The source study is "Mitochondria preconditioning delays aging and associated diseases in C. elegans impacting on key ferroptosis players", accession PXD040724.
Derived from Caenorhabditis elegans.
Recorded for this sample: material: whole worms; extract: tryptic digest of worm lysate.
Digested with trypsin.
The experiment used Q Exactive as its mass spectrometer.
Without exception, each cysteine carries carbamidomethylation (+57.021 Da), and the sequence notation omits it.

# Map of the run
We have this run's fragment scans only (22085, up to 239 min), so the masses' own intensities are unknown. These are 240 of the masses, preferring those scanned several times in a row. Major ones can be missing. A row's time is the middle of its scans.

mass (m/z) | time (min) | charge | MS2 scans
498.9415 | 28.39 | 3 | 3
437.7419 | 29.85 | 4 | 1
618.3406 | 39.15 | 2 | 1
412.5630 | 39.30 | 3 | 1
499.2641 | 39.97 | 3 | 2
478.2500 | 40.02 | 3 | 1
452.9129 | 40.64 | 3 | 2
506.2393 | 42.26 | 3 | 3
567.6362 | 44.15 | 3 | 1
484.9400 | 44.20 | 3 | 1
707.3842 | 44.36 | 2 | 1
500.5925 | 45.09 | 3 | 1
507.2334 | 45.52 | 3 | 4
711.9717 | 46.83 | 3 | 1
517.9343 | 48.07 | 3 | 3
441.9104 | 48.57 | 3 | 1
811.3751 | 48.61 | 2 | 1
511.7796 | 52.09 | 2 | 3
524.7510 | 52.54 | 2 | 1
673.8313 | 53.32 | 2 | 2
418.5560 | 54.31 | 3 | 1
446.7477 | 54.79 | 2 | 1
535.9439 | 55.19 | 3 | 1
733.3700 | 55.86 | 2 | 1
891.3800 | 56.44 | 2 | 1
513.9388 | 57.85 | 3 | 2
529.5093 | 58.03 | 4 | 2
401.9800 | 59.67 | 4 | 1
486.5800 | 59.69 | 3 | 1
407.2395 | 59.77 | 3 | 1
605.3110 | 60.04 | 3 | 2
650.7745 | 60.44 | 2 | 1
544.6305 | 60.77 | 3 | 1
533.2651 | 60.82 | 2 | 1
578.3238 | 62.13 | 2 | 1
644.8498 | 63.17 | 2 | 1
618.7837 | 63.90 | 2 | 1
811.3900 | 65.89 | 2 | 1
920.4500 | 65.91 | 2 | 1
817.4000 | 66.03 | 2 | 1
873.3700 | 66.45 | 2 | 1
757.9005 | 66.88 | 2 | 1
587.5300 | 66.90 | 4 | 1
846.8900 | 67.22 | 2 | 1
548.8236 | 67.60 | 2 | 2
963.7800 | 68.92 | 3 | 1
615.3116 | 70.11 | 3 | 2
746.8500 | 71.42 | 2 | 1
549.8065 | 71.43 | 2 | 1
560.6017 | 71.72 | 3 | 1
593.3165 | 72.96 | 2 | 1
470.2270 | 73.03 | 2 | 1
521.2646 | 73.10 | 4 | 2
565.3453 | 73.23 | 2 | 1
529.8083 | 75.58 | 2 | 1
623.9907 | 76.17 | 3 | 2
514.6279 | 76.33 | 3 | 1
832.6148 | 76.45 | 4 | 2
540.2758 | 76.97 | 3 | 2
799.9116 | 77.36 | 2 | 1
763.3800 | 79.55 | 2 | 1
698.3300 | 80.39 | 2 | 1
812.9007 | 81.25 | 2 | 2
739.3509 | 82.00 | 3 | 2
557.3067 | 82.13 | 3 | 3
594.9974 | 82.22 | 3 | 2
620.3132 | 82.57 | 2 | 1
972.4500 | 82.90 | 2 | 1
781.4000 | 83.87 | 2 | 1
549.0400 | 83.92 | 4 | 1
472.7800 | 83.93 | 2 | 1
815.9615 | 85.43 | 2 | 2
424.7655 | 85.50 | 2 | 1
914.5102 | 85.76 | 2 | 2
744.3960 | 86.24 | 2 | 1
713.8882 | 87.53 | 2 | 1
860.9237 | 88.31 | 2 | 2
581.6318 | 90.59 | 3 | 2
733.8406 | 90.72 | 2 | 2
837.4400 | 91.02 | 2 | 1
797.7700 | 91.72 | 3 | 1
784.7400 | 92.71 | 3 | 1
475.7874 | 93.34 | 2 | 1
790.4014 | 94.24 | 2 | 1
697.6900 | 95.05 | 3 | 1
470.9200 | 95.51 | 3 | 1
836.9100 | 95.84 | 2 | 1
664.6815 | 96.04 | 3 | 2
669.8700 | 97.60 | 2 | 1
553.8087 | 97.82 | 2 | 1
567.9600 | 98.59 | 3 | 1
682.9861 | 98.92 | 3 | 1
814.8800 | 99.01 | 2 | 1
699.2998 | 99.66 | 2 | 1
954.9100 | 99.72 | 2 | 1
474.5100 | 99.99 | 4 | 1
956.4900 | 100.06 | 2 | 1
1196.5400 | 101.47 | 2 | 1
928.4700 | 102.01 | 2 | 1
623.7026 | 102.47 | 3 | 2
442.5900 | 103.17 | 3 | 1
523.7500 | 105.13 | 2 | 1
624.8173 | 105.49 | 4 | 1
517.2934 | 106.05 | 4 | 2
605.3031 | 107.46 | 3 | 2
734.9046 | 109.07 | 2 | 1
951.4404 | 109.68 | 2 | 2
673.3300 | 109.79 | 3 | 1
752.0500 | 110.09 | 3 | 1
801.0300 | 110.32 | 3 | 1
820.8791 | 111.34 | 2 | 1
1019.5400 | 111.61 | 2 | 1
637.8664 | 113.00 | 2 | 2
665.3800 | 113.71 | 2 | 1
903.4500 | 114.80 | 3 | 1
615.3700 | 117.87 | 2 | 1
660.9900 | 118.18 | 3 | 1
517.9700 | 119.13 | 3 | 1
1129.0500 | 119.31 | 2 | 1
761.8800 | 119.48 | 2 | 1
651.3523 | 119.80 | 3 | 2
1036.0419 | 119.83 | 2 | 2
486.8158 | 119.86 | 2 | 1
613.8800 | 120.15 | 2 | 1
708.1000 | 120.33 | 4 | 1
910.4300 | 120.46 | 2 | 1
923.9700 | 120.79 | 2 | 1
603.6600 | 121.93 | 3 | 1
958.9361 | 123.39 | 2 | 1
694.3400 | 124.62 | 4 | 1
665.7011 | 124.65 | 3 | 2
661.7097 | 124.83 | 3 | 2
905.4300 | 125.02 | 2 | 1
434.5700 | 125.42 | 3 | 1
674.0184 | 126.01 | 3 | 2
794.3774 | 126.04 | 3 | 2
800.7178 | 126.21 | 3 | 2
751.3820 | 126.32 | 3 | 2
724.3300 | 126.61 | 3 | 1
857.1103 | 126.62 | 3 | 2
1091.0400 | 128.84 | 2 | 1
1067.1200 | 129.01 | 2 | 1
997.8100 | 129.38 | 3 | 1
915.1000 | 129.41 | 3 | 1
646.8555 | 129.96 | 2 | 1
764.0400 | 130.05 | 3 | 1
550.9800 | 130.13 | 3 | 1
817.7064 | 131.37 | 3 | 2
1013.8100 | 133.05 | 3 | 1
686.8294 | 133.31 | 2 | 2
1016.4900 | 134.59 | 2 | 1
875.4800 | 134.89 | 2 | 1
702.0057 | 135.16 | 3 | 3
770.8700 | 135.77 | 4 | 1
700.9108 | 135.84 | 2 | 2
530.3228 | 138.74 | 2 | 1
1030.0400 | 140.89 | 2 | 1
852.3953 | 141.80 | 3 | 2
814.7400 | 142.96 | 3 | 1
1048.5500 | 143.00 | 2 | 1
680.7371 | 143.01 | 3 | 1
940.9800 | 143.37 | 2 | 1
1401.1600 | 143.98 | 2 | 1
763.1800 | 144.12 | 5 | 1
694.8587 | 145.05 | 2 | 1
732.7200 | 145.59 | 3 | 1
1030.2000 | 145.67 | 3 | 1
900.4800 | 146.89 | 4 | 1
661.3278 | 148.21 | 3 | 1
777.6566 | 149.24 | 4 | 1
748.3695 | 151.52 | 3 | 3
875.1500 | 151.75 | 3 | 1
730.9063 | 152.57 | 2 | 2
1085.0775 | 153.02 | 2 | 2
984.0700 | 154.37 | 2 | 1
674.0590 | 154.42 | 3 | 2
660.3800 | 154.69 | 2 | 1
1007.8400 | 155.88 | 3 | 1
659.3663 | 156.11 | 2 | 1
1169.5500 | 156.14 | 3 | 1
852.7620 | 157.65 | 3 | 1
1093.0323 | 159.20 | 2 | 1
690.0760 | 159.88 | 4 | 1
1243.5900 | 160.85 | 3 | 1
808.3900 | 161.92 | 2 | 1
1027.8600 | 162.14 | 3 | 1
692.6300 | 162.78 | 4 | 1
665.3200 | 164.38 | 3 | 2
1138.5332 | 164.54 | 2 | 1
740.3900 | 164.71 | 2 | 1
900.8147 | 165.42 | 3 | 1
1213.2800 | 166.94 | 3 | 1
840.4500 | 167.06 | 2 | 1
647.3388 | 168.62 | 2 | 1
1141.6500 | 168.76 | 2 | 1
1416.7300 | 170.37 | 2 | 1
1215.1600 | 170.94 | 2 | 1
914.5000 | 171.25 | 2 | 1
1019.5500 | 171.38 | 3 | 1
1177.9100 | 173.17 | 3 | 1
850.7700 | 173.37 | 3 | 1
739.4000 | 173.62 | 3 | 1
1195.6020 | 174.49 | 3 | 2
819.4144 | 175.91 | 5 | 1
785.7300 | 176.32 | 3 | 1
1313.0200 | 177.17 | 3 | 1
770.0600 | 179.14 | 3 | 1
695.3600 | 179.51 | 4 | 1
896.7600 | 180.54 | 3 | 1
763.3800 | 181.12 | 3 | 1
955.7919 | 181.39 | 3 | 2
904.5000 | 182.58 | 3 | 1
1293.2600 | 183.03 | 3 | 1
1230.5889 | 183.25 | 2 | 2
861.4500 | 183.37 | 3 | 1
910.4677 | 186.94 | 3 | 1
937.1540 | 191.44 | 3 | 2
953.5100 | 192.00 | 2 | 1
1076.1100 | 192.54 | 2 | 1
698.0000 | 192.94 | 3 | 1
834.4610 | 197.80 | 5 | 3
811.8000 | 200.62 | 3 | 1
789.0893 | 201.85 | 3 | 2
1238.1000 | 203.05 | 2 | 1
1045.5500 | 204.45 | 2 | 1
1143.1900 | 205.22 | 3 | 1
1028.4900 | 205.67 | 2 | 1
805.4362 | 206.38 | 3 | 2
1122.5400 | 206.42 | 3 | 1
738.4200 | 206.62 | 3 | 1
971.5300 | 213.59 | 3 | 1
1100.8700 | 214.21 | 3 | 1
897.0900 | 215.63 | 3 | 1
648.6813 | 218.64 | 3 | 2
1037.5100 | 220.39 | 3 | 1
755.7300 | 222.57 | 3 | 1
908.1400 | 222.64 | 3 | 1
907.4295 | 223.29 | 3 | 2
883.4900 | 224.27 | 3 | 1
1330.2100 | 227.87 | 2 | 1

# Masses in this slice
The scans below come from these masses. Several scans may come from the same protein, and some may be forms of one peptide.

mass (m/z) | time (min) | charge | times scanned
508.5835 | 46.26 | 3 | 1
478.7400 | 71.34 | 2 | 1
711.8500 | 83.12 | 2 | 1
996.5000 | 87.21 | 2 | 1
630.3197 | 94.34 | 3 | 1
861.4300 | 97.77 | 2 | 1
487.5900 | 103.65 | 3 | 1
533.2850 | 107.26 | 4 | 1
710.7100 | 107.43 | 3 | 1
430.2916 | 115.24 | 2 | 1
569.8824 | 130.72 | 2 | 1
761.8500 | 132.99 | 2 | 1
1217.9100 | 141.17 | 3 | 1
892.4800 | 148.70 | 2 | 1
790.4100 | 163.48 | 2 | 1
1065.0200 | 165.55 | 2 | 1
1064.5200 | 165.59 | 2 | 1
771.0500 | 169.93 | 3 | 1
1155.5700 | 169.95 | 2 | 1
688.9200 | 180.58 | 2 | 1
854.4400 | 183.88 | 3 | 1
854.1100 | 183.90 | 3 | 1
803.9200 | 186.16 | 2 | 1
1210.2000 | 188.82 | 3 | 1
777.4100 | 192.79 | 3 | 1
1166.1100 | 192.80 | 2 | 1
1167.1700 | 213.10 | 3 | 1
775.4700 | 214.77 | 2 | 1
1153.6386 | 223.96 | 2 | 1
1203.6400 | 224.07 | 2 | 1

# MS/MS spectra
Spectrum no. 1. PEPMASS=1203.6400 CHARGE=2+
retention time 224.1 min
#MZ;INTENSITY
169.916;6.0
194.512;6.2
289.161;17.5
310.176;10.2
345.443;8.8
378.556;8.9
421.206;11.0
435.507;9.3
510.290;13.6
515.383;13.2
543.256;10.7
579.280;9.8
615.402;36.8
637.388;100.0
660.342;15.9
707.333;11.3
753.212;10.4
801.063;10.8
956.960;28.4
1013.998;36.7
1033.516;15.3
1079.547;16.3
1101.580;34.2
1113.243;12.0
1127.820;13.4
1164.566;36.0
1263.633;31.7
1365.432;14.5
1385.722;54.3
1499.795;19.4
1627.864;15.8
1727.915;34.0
Peak identities: {"y2+": 310.18, "SSFV internal": 421.21, "y4+": 510.29, "b6+": 579.28, "b7-H2O+": 660.34, "y9+": 1101.58, "y12+": 1385.72, "y15+": 1727.92}
Top candidate: SIGSSFVTQLGNIYSDLLSLYK via the M+1 peak, probability 90%
Protein: Importin N-terminal domain-containing protein (xpo-1, Q23089)

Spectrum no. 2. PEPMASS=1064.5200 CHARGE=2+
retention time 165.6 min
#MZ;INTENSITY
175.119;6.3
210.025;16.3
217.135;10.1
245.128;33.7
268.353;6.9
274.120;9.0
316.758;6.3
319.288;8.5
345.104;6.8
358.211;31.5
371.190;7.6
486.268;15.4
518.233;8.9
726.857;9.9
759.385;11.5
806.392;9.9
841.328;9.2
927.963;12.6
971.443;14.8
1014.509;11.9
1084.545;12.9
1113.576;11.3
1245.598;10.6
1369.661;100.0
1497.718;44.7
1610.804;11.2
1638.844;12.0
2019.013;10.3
Peak identities: {"y1+": 175.12, "PF-CO internal": 217.14, "PF internal": 245.13, "b2+": 274.12, "PFI internal": 358.21, "PFIQ internal": 486.27, "b6+": 759.39, "y16++": 927.96, "y8+": 971.44, "y12+": 1369.66, "y13+": 1497.72, "y14+": 1610.80}
Top candidate: ICPFIQPSTLYGMMSQVR, probability 90%
Protein: Importin N-terminal domain-containing protein (xpo-1, Q23089)

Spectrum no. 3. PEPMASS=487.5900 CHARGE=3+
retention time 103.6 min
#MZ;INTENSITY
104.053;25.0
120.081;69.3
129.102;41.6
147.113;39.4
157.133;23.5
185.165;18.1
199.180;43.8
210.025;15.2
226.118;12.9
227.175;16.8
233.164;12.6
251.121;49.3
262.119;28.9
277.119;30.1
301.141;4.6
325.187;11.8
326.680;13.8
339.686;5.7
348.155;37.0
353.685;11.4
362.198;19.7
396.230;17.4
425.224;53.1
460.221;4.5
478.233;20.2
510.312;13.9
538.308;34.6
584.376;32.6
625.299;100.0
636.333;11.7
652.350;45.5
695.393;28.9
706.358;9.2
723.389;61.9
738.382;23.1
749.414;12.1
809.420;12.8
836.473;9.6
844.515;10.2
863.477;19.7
Peak identities: {"immonium M": 104.05, "immonium F": 120.08, "y1-H2O+": 129.10, "y1+": 147.11, "FE internal": 277.12, "b6++": 326.68, "FEA internal": 348.16, "b7-NH3++": 353.69, "b7++": 362.20, "b4+": 425.22, "y4-H2O+": 460.22, "y4+": 478.23, "a5+": 510.31, "b5+": 538.31, "y5+": 625.30, "b6+": 652.35, "a7+": 695.39, "b7-NH3+": 706.36, "b7+": 723.39, "y6+": 738.38, "y7+": 809.42, "b8+": 836.47}
Top candidate: RPNGLNAIFEAMK, probability 90%
Protein: glutamine synthetase (gln-5, Q9XVU2)

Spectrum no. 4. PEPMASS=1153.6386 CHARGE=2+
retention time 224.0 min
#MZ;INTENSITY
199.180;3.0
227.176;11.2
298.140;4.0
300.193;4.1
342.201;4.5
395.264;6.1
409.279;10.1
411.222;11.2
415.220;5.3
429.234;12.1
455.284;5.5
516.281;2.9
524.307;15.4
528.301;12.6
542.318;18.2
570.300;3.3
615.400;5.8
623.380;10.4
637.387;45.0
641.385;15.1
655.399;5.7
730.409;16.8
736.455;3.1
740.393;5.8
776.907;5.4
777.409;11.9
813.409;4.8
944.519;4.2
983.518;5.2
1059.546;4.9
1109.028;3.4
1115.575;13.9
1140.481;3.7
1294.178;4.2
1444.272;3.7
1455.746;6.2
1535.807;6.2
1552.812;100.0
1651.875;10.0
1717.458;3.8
Peak identities: {"a2+": 199.18, "b2+": 227.18, "SIV internal": 300.19, "ILD internal": 342.20, "DSIV internal": 415.22, "ILDS internal": 429.23, "b4+": 455.28, "b5-H2O+": 524.31, "b5+": 542.32, "b6-H2O+": 637.39, "b6+": 655.40, "b7-H2O+": 736.46, "y13++": 776.91, "y6+": 813.41, "y8+": 983.52, "y12+": 1455.75, "y13+": 1552.81, "y14+": 1651.88}
Top candidate: LILDSIVPPLFDAVLFDYQK, probability 90%
Protein: Importin N-terminal domain-containing protein (xpo-1, Q23089)

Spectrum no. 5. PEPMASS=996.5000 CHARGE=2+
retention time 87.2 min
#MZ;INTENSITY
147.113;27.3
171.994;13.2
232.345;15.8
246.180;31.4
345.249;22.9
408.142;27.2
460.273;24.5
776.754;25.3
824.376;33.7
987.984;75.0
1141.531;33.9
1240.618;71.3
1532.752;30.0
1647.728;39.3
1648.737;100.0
Peak identities: {"y1+": 147.11, "y2+": 246.18, "y3+": 345.25, "YED internal": 408.14, "y4+": 460.27, "b14++": 824.38, "precursor-NH3++": 987.98, "b10+": 1141.53, "b11+": 1240.62, "b14+": 1647.73}
Top candidate: EVNSERPVTEVYEDVVK, probability 90%
Protein: UMP-CMP kinase 1 (C29F7.3, O17622)

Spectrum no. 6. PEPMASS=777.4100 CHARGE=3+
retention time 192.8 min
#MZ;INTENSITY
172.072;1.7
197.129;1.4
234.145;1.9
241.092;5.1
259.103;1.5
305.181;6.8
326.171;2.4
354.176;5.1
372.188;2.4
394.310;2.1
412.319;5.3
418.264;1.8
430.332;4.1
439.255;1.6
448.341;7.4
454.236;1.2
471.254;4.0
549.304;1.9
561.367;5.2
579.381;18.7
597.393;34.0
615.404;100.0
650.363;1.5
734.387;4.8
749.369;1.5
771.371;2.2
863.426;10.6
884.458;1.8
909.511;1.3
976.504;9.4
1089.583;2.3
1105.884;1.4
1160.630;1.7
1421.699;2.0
Peak identities: {"b2+": 172.07, "y2+": 234.15, "b3-H2O+": 241.09, "b3+": 259.10, "y3+": 305.18, "PVE internal": 326.17, "b4-H2O+": 354.18, "b4+": 372.19, "y4+": 418.26, "PVEI internal": 439.26, "b5-NH3+": 454.24, "b5+": 471.25, "y5+": 549.30, "y7+": 734.39, "y8+": 863.43, "b9+": 909.51, "y9+": 976.50, "y10+": 1089.58, "y11+": 1160.63, "y13+": 1421.70}
Top candidate: NGSIVPVEITCALLENAMIASK, probability 99%
Protein: UMP-CMP kinase 1 (C29F7.3, O17622)

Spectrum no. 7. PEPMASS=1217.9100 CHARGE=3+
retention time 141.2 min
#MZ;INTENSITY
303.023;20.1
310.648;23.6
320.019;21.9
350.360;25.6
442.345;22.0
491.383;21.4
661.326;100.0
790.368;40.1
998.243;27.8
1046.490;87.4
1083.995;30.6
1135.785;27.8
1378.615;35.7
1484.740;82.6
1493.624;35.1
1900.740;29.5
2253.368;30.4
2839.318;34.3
Peak identities: {"y6+": 661.33, "y7+": 790.37, "y10+": 1046.49, "y20++": 1084.00, "y14+": 1378.62, "b12+": 1484.74, "y15+": 1493.62}
Top candidate: TFNLKPQYLSEYPIWNYDGSSTGQAEGLNSDR via the M+1 peak, probability 60%
Protein: glutamine synthetase (gln-5, Q9XVU2), if the peptide is right

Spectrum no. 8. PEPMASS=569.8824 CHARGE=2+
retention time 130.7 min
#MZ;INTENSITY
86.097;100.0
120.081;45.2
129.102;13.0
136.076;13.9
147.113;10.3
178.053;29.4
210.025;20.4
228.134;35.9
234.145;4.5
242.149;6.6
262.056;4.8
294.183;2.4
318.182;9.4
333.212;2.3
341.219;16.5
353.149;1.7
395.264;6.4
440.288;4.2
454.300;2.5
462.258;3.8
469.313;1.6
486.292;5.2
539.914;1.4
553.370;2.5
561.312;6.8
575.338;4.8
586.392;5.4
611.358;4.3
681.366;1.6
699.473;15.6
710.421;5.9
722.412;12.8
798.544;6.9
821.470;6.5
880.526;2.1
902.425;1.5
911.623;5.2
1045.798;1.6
Peak identities: {"immonium L/I": 86.10, "y1-H2O+": 129.10, "y1+": 147.11, "b2+": 228.13, "QI internal": 242.15, "b3+": 341.22, "b4+": 440.29, "LVQI internal": 454.30, "y4-H2O+": 469.31, "b5+": 553.37, "y5+": 586.39, "y6+": 699.47, "y7+": 798.54, "y8+": 911.62}
Top candidate: LNLVLVQIVK, probability 99%
Protein: Importin N-terminal domain-containing protein (xpo-1, Q23089)

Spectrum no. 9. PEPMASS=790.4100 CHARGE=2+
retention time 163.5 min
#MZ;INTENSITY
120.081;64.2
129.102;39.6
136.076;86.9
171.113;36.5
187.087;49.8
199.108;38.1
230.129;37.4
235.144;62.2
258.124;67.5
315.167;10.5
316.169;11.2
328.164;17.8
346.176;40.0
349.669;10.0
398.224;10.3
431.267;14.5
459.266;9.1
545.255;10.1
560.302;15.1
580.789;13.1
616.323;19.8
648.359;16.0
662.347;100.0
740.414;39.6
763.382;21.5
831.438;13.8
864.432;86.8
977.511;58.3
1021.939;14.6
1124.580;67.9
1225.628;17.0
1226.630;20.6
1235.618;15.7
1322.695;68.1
Peak identities: {"immonium F": 120.08, "y1-H2O+": 129.10, "PT-CO internal": 171.11, "PT internal": 199.11, "a2+": 230.13, "b2+": 258.12, "PTF-H2O internal": 328.16, "PTF internal": 346.18, "y6+": 648.36, "y7+": 763.38, "y8+": 864.43, "y9+": 977.51, "y10+": 1124.58, "y11+": 1225.63, "y11+ iso1": 1226.63, "y12+": 1322.70}
Top candidate: AWPTFITDIVDSSK, probability 90%
Protein: Importin N-terminal domain-containing protein (xpo-1, Q23089)

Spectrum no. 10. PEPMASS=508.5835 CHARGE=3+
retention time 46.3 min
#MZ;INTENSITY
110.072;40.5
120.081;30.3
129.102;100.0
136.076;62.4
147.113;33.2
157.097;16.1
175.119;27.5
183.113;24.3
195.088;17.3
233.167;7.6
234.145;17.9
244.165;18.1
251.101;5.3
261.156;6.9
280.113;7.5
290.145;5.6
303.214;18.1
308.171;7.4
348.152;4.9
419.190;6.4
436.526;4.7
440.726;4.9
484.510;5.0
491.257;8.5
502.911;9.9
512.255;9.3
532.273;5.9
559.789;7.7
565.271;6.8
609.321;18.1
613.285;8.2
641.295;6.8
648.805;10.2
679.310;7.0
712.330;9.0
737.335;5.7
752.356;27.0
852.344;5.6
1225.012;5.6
Peak identities: {"immonium Y": 136.08, "y1+": 175.12, "y2+": 290.15, "y3+": 419.19, "y7++": 440.73, "y8++": 491.26, "precursor-NH3+++": 502.91, "y4+": 532.27, "y10++": 613.29, "y11++": 648.81, "y6+": 752.36}
Top candidate: QVADETKGYLEDR, probability 99%
Protein: glutamine synthetase (gln-5, Q9XVU2)
Likely interfering peptide: GHLEQNEAEFMSK, 3+, precursor 507.23. Ions: y1+ 147.11, b2+ 195.09, y2+ 234.15, b3+ 308.17, y4+ 512.26, b5+ 565.27, y5+ 641.30, b6+ 679.31, y6+ 712.33

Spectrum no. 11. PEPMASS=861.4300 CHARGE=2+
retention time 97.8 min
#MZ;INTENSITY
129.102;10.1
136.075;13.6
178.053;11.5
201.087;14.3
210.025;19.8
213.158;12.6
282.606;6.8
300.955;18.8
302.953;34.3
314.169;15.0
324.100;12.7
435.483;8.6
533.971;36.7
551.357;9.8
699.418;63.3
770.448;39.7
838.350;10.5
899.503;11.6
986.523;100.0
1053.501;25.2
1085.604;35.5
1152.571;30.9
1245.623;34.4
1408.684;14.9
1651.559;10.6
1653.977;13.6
Peak identities: {"immonium Y": 136.08, "b2+": 201.09, "b3+": 314.17, "YC internal": 324.10, "y6+": 699.42, "y7+": 770.45, "y8+": 899.50, "y9+": 986.52, "y10+": 1085.60, "y11+": 1245.62, "y12+": 1408.68}
Top candidate: EAIYCVSEAPVSQLR, probability 99%
Protein: Ig-like domain-containing protein (igcm-3, A0A8S4QC16)

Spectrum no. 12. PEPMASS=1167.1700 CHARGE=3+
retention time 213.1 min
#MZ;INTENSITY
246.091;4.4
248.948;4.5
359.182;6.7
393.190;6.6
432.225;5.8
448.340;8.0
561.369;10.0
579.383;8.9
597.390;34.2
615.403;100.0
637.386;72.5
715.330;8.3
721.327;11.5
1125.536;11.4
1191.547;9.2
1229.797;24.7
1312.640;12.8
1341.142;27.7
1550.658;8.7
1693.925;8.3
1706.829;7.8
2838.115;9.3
Peak identities: {"b2+": 246.09, "y3+": 393.19, "y6+": 721.33, "y10+": 1191.55}
Top candidate: MNIDQIEDLQDQMEDMLDMNNEIQEAMSR, probability 60%
Protein: Charged multivesicular body protein 5 (vps-60, O16458), if the peptide is right

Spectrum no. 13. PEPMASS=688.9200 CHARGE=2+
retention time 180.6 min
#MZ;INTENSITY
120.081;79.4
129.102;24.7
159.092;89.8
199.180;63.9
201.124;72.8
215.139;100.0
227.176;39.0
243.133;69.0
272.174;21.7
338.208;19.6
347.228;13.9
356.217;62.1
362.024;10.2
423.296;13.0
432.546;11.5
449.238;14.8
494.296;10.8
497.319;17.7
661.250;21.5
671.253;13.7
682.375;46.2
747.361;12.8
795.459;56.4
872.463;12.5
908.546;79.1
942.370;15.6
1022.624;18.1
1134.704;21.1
Peak identities: {"immonium F": 120.08, "y1-H2O+": 129.10, "IL-CO internal": 199.18, "LS internal": 201.12, "a2+": 215.14, "IL internal": 227.18, "b2+": 243.13, "b3-H2O+": 338.21, "y3+": 347.23, "b3+": 356.22, "LSTF internal": 449.24, "y4+": 494.30, "y6+": 682.38, "y7+": 795.46, "y8+": 908.55, "y10+": 1134.70}
Top candidate: EILILLSTFISK, probability 99%
Protein: Importin N-terminal domain-containing protein (xpo-1, Q23089)

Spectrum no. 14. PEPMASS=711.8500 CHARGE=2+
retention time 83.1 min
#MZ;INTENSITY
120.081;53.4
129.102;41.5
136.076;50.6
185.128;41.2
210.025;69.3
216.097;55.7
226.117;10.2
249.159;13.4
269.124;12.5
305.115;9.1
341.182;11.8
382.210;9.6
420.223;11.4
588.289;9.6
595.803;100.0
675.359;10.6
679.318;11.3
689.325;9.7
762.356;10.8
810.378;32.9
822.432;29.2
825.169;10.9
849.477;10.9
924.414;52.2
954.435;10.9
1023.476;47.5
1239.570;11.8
Peak identities: {"immonium F": 120.08, "y1-H2O+": 129.10, "b2+": 185.13, "b4-H2O+": 382.21, "y3+": 420.22, "y5-NH3+": 679.32, "y7+": 810.38, "y8+": 924.41, "y9+": 1023.48}
Top candidate: LASQVNGGEFSWK, probability 90%
Protein: Importin N-terminal domain-containing protein (xpo-1, Q23089)

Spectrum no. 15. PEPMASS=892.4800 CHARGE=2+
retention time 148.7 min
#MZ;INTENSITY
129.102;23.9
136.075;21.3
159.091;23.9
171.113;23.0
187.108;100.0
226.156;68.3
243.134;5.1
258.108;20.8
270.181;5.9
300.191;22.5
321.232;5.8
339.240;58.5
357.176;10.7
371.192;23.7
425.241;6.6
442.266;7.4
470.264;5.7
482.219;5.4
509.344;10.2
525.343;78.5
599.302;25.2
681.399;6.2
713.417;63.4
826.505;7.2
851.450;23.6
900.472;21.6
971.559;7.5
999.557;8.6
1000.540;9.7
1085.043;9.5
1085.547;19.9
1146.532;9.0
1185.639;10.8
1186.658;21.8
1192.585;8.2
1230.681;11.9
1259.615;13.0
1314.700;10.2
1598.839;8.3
Peak identities: {"b2+": 171.11, "y2+": 187.11, "AEG internal": 258.11, "y3+": 300.19, "LPK internal": 339.24, "b4+": 357.18, "AEGL internal": 371.19, "a5+": 442.27, "b5+": 470.26, "y5+": 525.34, "b6+": 599.30, "y9+": 971.56, "b11+": 1146.53, "y11+": 1185.64, "b12+": 1259.62, "y12+": 1314.70}
Top candidate: VAEGLEVDEFGLPKLPA, probability 99%
Protein: Charged multivesicular body protein 5 (vps-60, O16458)

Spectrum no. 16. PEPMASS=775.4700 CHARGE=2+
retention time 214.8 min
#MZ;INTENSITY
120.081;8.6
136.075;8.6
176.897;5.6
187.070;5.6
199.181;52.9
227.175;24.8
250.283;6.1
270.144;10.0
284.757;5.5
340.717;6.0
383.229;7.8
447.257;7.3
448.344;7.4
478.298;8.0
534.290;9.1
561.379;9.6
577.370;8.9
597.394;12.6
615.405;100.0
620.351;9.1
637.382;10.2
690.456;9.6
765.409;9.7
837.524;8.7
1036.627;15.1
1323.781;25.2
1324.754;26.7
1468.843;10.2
Peak identities: {"immonium F": 120.08, "a2+": 199.18, "b2+": 227.18, "b4-H2O+": 383.23, "y4+": 478.30, "y5+": 577.37, "y6+": 690.46, "y7+": 837.52, "y9+": 1036.63, "y12+": 1323.78}
Top candidate: LISSLAQFLVAFIK, probability 90%
Protein: Importin N-terminal domain-containing protein (xpo-1, Q23089)

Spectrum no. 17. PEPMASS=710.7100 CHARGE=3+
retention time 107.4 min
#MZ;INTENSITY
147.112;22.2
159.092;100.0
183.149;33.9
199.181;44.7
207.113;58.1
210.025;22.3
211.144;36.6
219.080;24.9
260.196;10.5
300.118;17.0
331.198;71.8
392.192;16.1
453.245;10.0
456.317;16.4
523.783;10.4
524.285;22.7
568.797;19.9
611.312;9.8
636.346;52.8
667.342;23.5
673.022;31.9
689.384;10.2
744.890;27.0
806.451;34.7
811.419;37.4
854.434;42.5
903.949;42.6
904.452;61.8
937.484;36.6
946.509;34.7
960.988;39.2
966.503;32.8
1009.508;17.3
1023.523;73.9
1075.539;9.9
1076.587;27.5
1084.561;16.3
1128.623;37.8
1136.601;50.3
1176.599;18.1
Peak identities: {"y1+": 147.11, "a2+": 183.15, "b2+": 211.14, "y3+": 331.20, "b10++": 523.78, "y11++": 611.31, "y6+": 636.35, "y8+": 806.45, "y15++": 811.42, "y17++": 903.95, "y17++ iso1": 904.45, "y9+": 937.48, "y10+": 1084.56, "b11-NH3+": 1176.60}
Top candidate: LPLGQATIDHFMGLPAHPSK, probability 99%
Protein: glutamine synthetase (gln-5, Q9XVU2)

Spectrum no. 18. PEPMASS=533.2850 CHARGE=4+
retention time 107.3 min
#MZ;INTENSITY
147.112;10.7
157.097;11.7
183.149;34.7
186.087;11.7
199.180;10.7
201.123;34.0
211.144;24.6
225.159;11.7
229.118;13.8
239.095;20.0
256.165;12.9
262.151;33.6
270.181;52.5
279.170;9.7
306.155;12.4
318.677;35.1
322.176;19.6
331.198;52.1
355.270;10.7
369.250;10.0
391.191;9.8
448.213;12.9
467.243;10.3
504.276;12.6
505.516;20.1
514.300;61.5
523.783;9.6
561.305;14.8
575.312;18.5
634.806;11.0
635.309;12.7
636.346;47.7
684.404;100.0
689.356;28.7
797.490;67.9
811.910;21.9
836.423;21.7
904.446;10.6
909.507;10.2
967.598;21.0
Same neutral mass as scan 17, at another charge and at about the same time. Recurring here: scan 17's b2+, b10++, y1+, y3+ and y6+.
Peak identities: {"y1+": 147.11, "y3-H2O++": 157.10, "a2+": 183.15, "b2+": 211.14, "PAH internal": 306.16, "y6++": 318.68, "y3+": 331.20, "b10++": 523.78, "y6+": 636.35, "b9+": 909.51}
Top candidate: LPLGQATIDHFMGLPAHPSK, probability 90%
Protein: glutamine synthetase (gln-5, Q9XVU2)

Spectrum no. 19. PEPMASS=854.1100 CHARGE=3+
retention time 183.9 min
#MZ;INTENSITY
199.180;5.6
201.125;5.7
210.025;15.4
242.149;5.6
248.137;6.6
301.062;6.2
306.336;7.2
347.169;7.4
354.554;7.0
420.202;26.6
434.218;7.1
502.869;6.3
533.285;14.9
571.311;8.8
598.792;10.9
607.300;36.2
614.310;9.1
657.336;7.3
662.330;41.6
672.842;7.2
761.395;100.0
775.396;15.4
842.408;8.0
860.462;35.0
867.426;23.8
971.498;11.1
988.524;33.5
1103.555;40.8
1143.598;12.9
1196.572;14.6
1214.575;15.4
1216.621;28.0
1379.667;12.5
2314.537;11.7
Peak identities: {"a2+": 248.14, "b3+": 347.17, "y3+": 420.20, "y4+": 533.29, "b11-H2O++": 607.30, "y5+": 662.33, "b12++": 672.84, "y6+": 761.40, "b15-NH3++": 842.41, "y7+": 860.46, "y8-NH3+": 971.50, "y8+": 988.52, "y9+": 1103.56, "b11-NH3+": 1214.58, "y10+": 1216.62}
Top candidate: QFAQGDRIDVTLLDQVVEIMNR, probability 90%
Protein: Importin N-terminal domain-containing protein (xpo-1, Q23089)

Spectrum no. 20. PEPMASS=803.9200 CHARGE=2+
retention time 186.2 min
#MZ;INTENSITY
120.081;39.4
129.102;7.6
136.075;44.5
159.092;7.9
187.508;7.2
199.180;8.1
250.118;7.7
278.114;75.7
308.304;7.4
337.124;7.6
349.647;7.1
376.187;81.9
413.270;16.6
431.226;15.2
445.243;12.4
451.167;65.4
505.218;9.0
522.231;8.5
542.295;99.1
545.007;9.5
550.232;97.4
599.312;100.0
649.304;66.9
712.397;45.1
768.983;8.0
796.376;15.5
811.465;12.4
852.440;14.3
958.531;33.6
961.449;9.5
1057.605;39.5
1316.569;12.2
Peak identities: {"immonium F": 120.08, "y1-H2O+": 129.10, "immonium Y": 136.08, "YN-CO internal": 250.12, "YN internal": 278.11, "b2+": 337.12, "y5+": 445.24, "b3+": 451.17, "y6+": 542.30, "b4+": 550.23, "y7+": 599.31, "b5+": 649.30, "y8+": 712.40, "b6+": 796.38, "y9+": 811.47, "y10+": 958.53, "y11+": 1057.61}
Top candidate: [Acetyl]-MYNVVFVLGPPGSGK, probability 99%
Protein: UMP-CMP kinase 1 (C29F7.3, O17622)

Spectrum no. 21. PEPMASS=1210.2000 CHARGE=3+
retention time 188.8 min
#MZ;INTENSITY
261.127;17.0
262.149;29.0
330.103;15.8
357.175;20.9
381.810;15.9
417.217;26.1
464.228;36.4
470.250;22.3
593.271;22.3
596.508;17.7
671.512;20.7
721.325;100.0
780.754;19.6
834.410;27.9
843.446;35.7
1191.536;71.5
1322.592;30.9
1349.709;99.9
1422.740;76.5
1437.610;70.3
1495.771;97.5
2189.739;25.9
Peak identities: {"y2+": 262.15, "b6-NH3++": 357.18, "y4+": 464.23, "b4-NH3+": 470.25, "y5+": 593.27, "y6+": 721.33, "y7+": 834.41, "b7+": 843.45, "y10+": 1191.54, "y11+": 1322.59, "y12+": 1437.61}
Top candidate: KMNIDQIEDLQDQMEDMLDMNNEIQEAMSR via the M+1 peak, probability 80%
Protein: Charged multivesicular body protein 5 (vps-60, O16458), if the peptide is right

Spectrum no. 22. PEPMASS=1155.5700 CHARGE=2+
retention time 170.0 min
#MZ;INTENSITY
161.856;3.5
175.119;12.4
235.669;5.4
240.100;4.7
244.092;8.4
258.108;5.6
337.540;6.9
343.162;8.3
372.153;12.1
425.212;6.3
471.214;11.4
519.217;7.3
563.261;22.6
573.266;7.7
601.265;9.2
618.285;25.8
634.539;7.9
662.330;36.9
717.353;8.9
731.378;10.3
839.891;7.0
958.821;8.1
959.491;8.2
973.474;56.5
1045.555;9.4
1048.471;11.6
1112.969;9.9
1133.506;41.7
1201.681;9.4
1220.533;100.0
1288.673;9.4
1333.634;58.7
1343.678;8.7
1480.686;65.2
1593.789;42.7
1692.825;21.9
Peak identities: {"y1+": 175.12, "NE internal": 244.09, "EQ internal": 258.11, "b3+": 343.16, "NEQ internal": 372.15, "b4+": 471.21, "NEQF internal": 519.22, "y4+": 563.26, "b5-NH3+": 601.27, "b5+": 618.29, "y5+": 662.33, "b6+": 717.35, "b8-H2O+": 959.49, "y8+": 973.47, "y9+": 1133.51, "y10+": 1220.53, "y11+": 1333.63, "y12+": 1480.69, "y13+": 1593.79, "y14+": 1692.83}
Top candidate: VNEQFVLFLSCPVDVCIDR, probability 99%
Protein: UMP-CMP kinase 1 (C29F7.3, O17622)

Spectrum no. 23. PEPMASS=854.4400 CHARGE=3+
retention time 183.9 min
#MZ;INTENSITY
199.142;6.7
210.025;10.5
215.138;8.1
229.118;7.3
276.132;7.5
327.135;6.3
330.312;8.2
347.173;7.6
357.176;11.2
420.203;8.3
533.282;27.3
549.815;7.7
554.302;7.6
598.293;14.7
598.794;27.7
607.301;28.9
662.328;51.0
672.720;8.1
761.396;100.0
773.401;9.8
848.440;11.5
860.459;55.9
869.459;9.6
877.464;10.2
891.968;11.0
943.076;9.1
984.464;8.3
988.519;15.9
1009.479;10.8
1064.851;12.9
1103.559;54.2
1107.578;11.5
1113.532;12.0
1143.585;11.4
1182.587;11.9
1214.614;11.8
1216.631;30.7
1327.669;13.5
Peak identities: {"VV internal": 199.14, "TL internal": 215.14, "ID internal": 229.12, "b2+": 276.13, "b3+": 347.17, "LDQ internal": 357.18, "y3+": 420.20, "y4+": 533.28, "b11-H2O++": 607.30, "y5+": 662.33, "y6+": 761.40, "precursor-NH3+++": 848.44, "y7+": 860.46, "b16-NH3++": 891.97, "y8+": 988.52, "y9+": 1103.56, "y19++": 1107.58, "b10-NH3+": 1113.53, "y10+": 1216.63, "b12-NH3+": 1327.67}
Top candidate: QFAQGDRIDVTLLDQVVEIMNR via the M+1 peak, probability 75%; or QFAQ[Deamidated]GDRIDVTLLDQVVEIMNR, probability 15%
The 1 Da shift has two readings: isotope or deamidation.
Protein: Importin N-terminal domain-containing protein (xpo-1, Q23089)

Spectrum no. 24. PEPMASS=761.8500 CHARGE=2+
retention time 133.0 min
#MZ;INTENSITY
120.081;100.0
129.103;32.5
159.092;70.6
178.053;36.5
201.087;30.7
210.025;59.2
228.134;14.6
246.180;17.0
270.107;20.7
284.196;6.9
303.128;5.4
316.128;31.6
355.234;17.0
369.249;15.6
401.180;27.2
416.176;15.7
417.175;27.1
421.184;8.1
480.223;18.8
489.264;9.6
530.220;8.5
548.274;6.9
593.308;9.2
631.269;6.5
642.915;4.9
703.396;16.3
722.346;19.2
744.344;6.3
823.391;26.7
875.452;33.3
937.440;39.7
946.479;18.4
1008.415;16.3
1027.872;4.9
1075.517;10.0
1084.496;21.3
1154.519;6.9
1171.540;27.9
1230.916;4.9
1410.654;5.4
Peak identities: {"immonium F": 120.08, "b4-H2O+": 421.18, "y4+": 480.22, "y5+": 593.31, "y6+": 722.35, "y7+": 823.39, "y8+": 937.44, "y10-NH3+": 1154.52, "y10+": 1171.54}
Top candidate: GFFSFNTEISSMR, probability 99%
Protein: Importin N-terminal domain-containing protein (xpo-1, Q23089)

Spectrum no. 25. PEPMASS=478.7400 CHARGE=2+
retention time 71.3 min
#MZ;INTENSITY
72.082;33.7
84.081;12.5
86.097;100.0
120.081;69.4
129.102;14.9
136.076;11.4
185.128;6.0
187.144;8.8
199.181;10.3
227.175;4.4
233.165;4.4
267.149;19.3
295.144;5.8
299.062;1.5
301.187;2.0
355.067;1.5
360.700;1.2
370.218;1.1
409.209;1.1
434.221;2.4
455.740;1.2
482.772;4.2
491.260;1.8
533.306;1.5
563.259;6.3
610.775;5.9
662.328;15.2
Peak identities: {"immonium V": 72.08, "immonium F": 120.08, "a2+": 267.15, "b2+": 295.14, "y3+": 434.22, "y4+": 563.26, "y5+": 662.33}
Top candidate: FFVECVR, probability 90%
Protein: Ig-like domain-containing protein (igcm-3, A0A8S4QC16)

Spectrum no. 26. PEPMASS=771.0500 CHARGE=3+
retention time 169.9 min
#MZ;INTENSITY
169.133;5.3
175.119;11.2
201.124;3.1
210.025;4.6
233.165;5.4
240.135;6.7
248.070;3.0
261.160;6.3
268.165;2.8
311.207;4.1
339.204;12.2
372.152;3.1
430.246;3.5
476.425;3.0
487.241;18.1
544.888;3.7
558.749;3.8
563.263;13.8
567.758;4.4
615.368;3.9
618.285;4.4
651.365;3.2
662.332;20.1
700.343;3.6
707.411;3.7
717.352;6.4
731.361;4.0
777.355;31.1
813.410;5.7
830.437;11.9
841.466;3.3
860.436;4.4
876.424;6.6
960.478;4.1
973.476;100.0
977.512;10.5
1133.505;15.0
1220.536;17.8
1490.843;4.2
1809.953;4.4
Peak identities: {"y1+": 175.12, "LS internal": 201.12, "LF-CO internal": 233.17, "SC internal": 248.07, "LF internal": 261.16, "NEQ internal": 372.15, "y8++": 487.24, "y9-NH3++": 558.75, "y4+": 563.26, "b5+": 618.29, "y5+": 662.33, "b6+": 717.35, "y6+": 777.36, "b7-NH3+": 813.41, "b7+": 830.44, "y7+": 876.42, "b8-NH3+": 960.48, "y8+": 973.48, "b8+": 977.51, "y9+": 1133.51, "y10+": 1220.54}
Top candidate: VNEQFVLFLSCPVDVCIDR via the M+1 peak, probability 99%
Protein: UMP-CMP kinase 1 (C29F7.3, O17622)

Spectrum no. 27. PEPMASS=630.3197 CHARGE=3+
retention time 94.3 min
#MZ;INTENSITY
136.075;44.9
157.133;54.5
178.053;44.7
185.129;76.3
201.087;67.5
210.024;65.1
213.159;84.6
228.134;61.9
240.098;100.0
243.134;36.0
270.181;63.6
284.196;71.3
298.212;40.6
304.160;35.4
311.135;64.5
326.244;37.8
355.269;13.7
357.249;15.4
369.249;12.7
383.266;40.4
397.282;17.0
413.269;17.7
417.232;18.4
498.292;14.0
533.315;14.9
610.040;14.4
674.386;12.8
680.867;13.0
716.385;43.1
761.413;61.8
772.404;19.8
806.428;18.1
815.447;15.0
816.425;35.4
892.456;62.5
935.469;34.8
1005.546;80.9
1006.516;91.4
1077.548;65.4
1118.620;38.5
Peak identities: {"b2-H2O+": 240.10, "y2+": 304.16, "b3-H2O+": 311.14, "y5+": 674.39, "y11++": 680.87, "y12++": 716.39, "y6+": 761.41, "y13-NH3++": 772.40, "y14++": 816.43, "y7+": 892.46, "y8+": 1005.55, "y9+": 1118.62}
Top candidate: EQAEANQILMSLKEER, probability 99%
Protein: Importin N-terminal domain-containing protein (xpo-1, Q23089)

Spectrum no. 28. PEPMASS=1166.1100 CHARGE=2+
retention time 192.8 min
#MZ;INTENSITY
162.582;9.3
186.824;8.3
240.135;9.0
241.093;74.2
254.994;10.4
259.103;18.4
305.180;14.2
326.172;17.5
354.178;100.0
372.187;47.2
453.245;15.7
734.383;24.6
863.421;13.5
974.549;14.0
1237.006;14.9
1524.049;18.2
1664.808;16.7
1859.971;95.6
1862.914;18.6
Peak identities: {"b3-H2O+": 241.09, "b3+": 259.10, "y3+": 305.18, "PVE internal": 326.17, "b4-H2O+": 354.18, "b4+": 372.19, "b5-H2O+": 453.25, "y7+": 734.38, "y8+": 863.42, "y17+": 1859.97}
Top candidate: NGSIVPVEITCALLENAMIASK via the M+1 peak, probability 90%
Protein: UMP-CMP kinase 1 (C29F7.3, O17622)

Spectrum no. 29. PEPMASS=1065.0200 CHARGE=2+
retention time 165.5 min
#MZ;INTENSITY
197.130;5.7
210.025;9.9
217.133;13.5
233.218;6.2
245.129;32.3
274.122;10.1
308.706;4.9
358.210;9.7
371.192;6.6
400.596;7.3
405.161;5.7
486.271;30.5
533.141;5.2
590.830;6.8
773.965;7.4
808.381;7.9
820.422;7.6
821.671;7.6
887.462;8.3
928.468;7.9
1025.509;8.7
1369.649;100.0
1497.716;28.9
Peak identities: {"PF-CO internal": 217.13, "PF internal": 245.13, "b2+": 274.12, "PFI internal": 358.21, "CPF internal": 405.16, "PFIQ internal": 486.27, "y7+": 808.38, "y12+": 1369.65, "y13+": 1497.72}
Top candidate: ICPFIQPSTLYGMMSQVR via the M+1 peak, probability 60%
Protein: Importin N-terminal domain-containing protein (xpo-1, Q23089), if the peptide is right

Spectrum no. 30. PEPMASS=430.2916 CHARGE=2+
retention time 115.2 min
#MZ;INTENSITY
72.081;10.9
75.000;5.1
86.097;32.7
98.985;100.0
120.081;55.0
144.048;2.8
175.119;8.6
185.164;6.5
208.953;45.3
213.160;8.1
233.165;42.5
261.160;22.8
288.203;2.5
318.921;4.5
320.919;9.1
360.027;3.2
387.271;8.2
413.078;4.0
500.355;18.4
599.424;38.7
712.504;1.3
Peak identities: {"immonium V": 72.08, "immonium L/I": 86.10, "immonium F": 120.08, "y1+": 175.12, "LV-CO internal": 185.16, "LV internal": 213.16, "a2+": 233.17, "b2+": 261.16, "y2+": 288.20, "y3+": 387.27, "y4+": 500.36, "y5+": 599.42, "y6+": 712.50}
Top candidate: FLVLVIR, probability 99%
Protein: Importin N-terminal domain-containing protein (xpo-1, Q23089)

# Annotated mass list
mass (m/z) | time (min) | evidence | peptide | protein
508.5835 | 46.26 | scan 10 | QVADETKGYLEDR | gln-5
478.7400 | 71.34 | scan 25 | FFVECVR | igcm-3
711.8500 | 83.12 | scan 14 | LASQVNGGEFSWK | xpo-1
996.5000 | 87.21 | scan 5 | EVNSERPVTEVYEDVVK | C29F7.3
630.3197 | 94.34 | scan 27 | EQAEANQILMSLKEER | xpo-1
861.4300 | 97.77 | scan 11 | EAIYCVSEAPVSQLR | igcm-3
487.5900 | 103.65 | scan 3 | RPNGLNAIFEAMK | gln-5
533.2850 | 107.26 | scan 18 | LPLGQATIDHFMGLPAHPSK | gln-5
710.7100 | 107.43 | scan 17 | LPLGQATIDHFMGLPAHPSK | gln-5
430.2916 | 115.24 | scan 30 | FLVLVIR | xpo-1
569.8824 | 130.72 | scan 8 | LNLVLVQIVK | xpo-1
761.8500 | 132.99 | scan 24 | GFFSFNTEISSMR | xpo-1
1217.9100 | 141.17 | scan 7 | TFNLKPQYLSEYPIWNYDGSSTGQAEGLNSDR via the M+1 peak (uncertain) | gln-5, if the peptide is right
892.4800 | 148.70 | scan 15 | VAEGLEVDEFGLPKLPA | vps-60
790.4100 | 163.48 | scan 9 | AWPTFITDIVDSSK | xpo-1
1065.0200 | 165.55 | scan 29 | ICPFIQPSTLYGMMSQVR via the M+1 peak (uncertain) | xpo-1, if the peptide is right
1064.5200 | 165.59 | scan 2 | ICPFIQPSTLYGMMSQVR | xpo-1
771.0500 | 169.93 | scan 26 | VNEQFVLFLSCPVDVCIDR via the M+1 peak | C29F7.3
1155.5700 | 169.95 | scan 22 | VNEQFVLFLSCPVDVCIDR | C29F7.3
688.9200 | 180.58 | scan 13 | EILILLSTFISK | xpo-1
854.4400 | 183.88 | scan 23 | QFAQGDRIDVTLLDQVVEIMNR via the M+1 peak (uncertain) | xpo-1
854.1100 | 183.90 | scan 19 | QFAQGDRIDVTLLDQVVEIMNR | xpo-1
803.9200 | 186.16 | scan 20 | [Acetyl]-MYNVVFVLGPPGSGK | C29F7.3
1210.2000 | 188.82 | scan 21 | KMNIDQIEDLQDQMEDMLDMNNEIQEAMSR via the M+1 peak (uncertain) | vps-60, if the peptide is right
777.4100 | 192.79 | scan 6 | NGSIVPVEITCALLENAMIASK | C29F7.3
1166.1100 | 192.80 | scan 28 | NGSIVPVEITCALLENAMIASK via the M+1 peak | C29F7.3
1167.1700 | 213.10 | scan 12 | MNIDQIEDLQDQMEDMLDMNNEIQEAMSR (uncertain) | vps-60, if the peptide is right
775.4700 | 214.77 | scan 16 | LISSLAQFLVAFIK | xpo-1
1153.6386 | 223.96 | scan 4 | LILDSIVPPLFDAVLFDYQK | xpo-1
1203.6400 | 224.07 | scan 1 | SIGSSFVTQLGNIYSDLLSLYK via the M+1 peak | xpo-1

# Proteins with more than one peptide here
- Scans 1, 2, 4, 8, 9, 13, 14, 16, 19, 23, 24, 27 and 30: 12 peptides of Importin N-terminal domain-containing protein (xpo-1, Q23089). These scans cover residues 15-36, 41-56, 129-138, 144-157, 321-334, 394-411, 490-502, 526-532, 711-732, 764-775, 781-800 and 1013-1025 of its 1080 residues. Scan 29 may belong here too.
- Scans 3, 10, 17 and 18: 3 peptides of glutamine synthetase (gln-5, Q9XVU2). These scans cover residues 10-29, 269-281 and 334-346 of its 369 residues. Scan 7 may belong here too.
- Scans 5, 6, 20, 22, 26 and 28: 4 peptides of UMP-CMP kinase 1 (C29F7.3, O17622). These scans cover residues 1-15, 58-79, 107-125 and 167-183 of its 191 residues.
- Scans 11 and 25: 2 peptides of Ig-like domain-containing protein (igcm-3, A0A8S4QC16). These scans cover residues 57-71 and 166-172 of its 625 residues.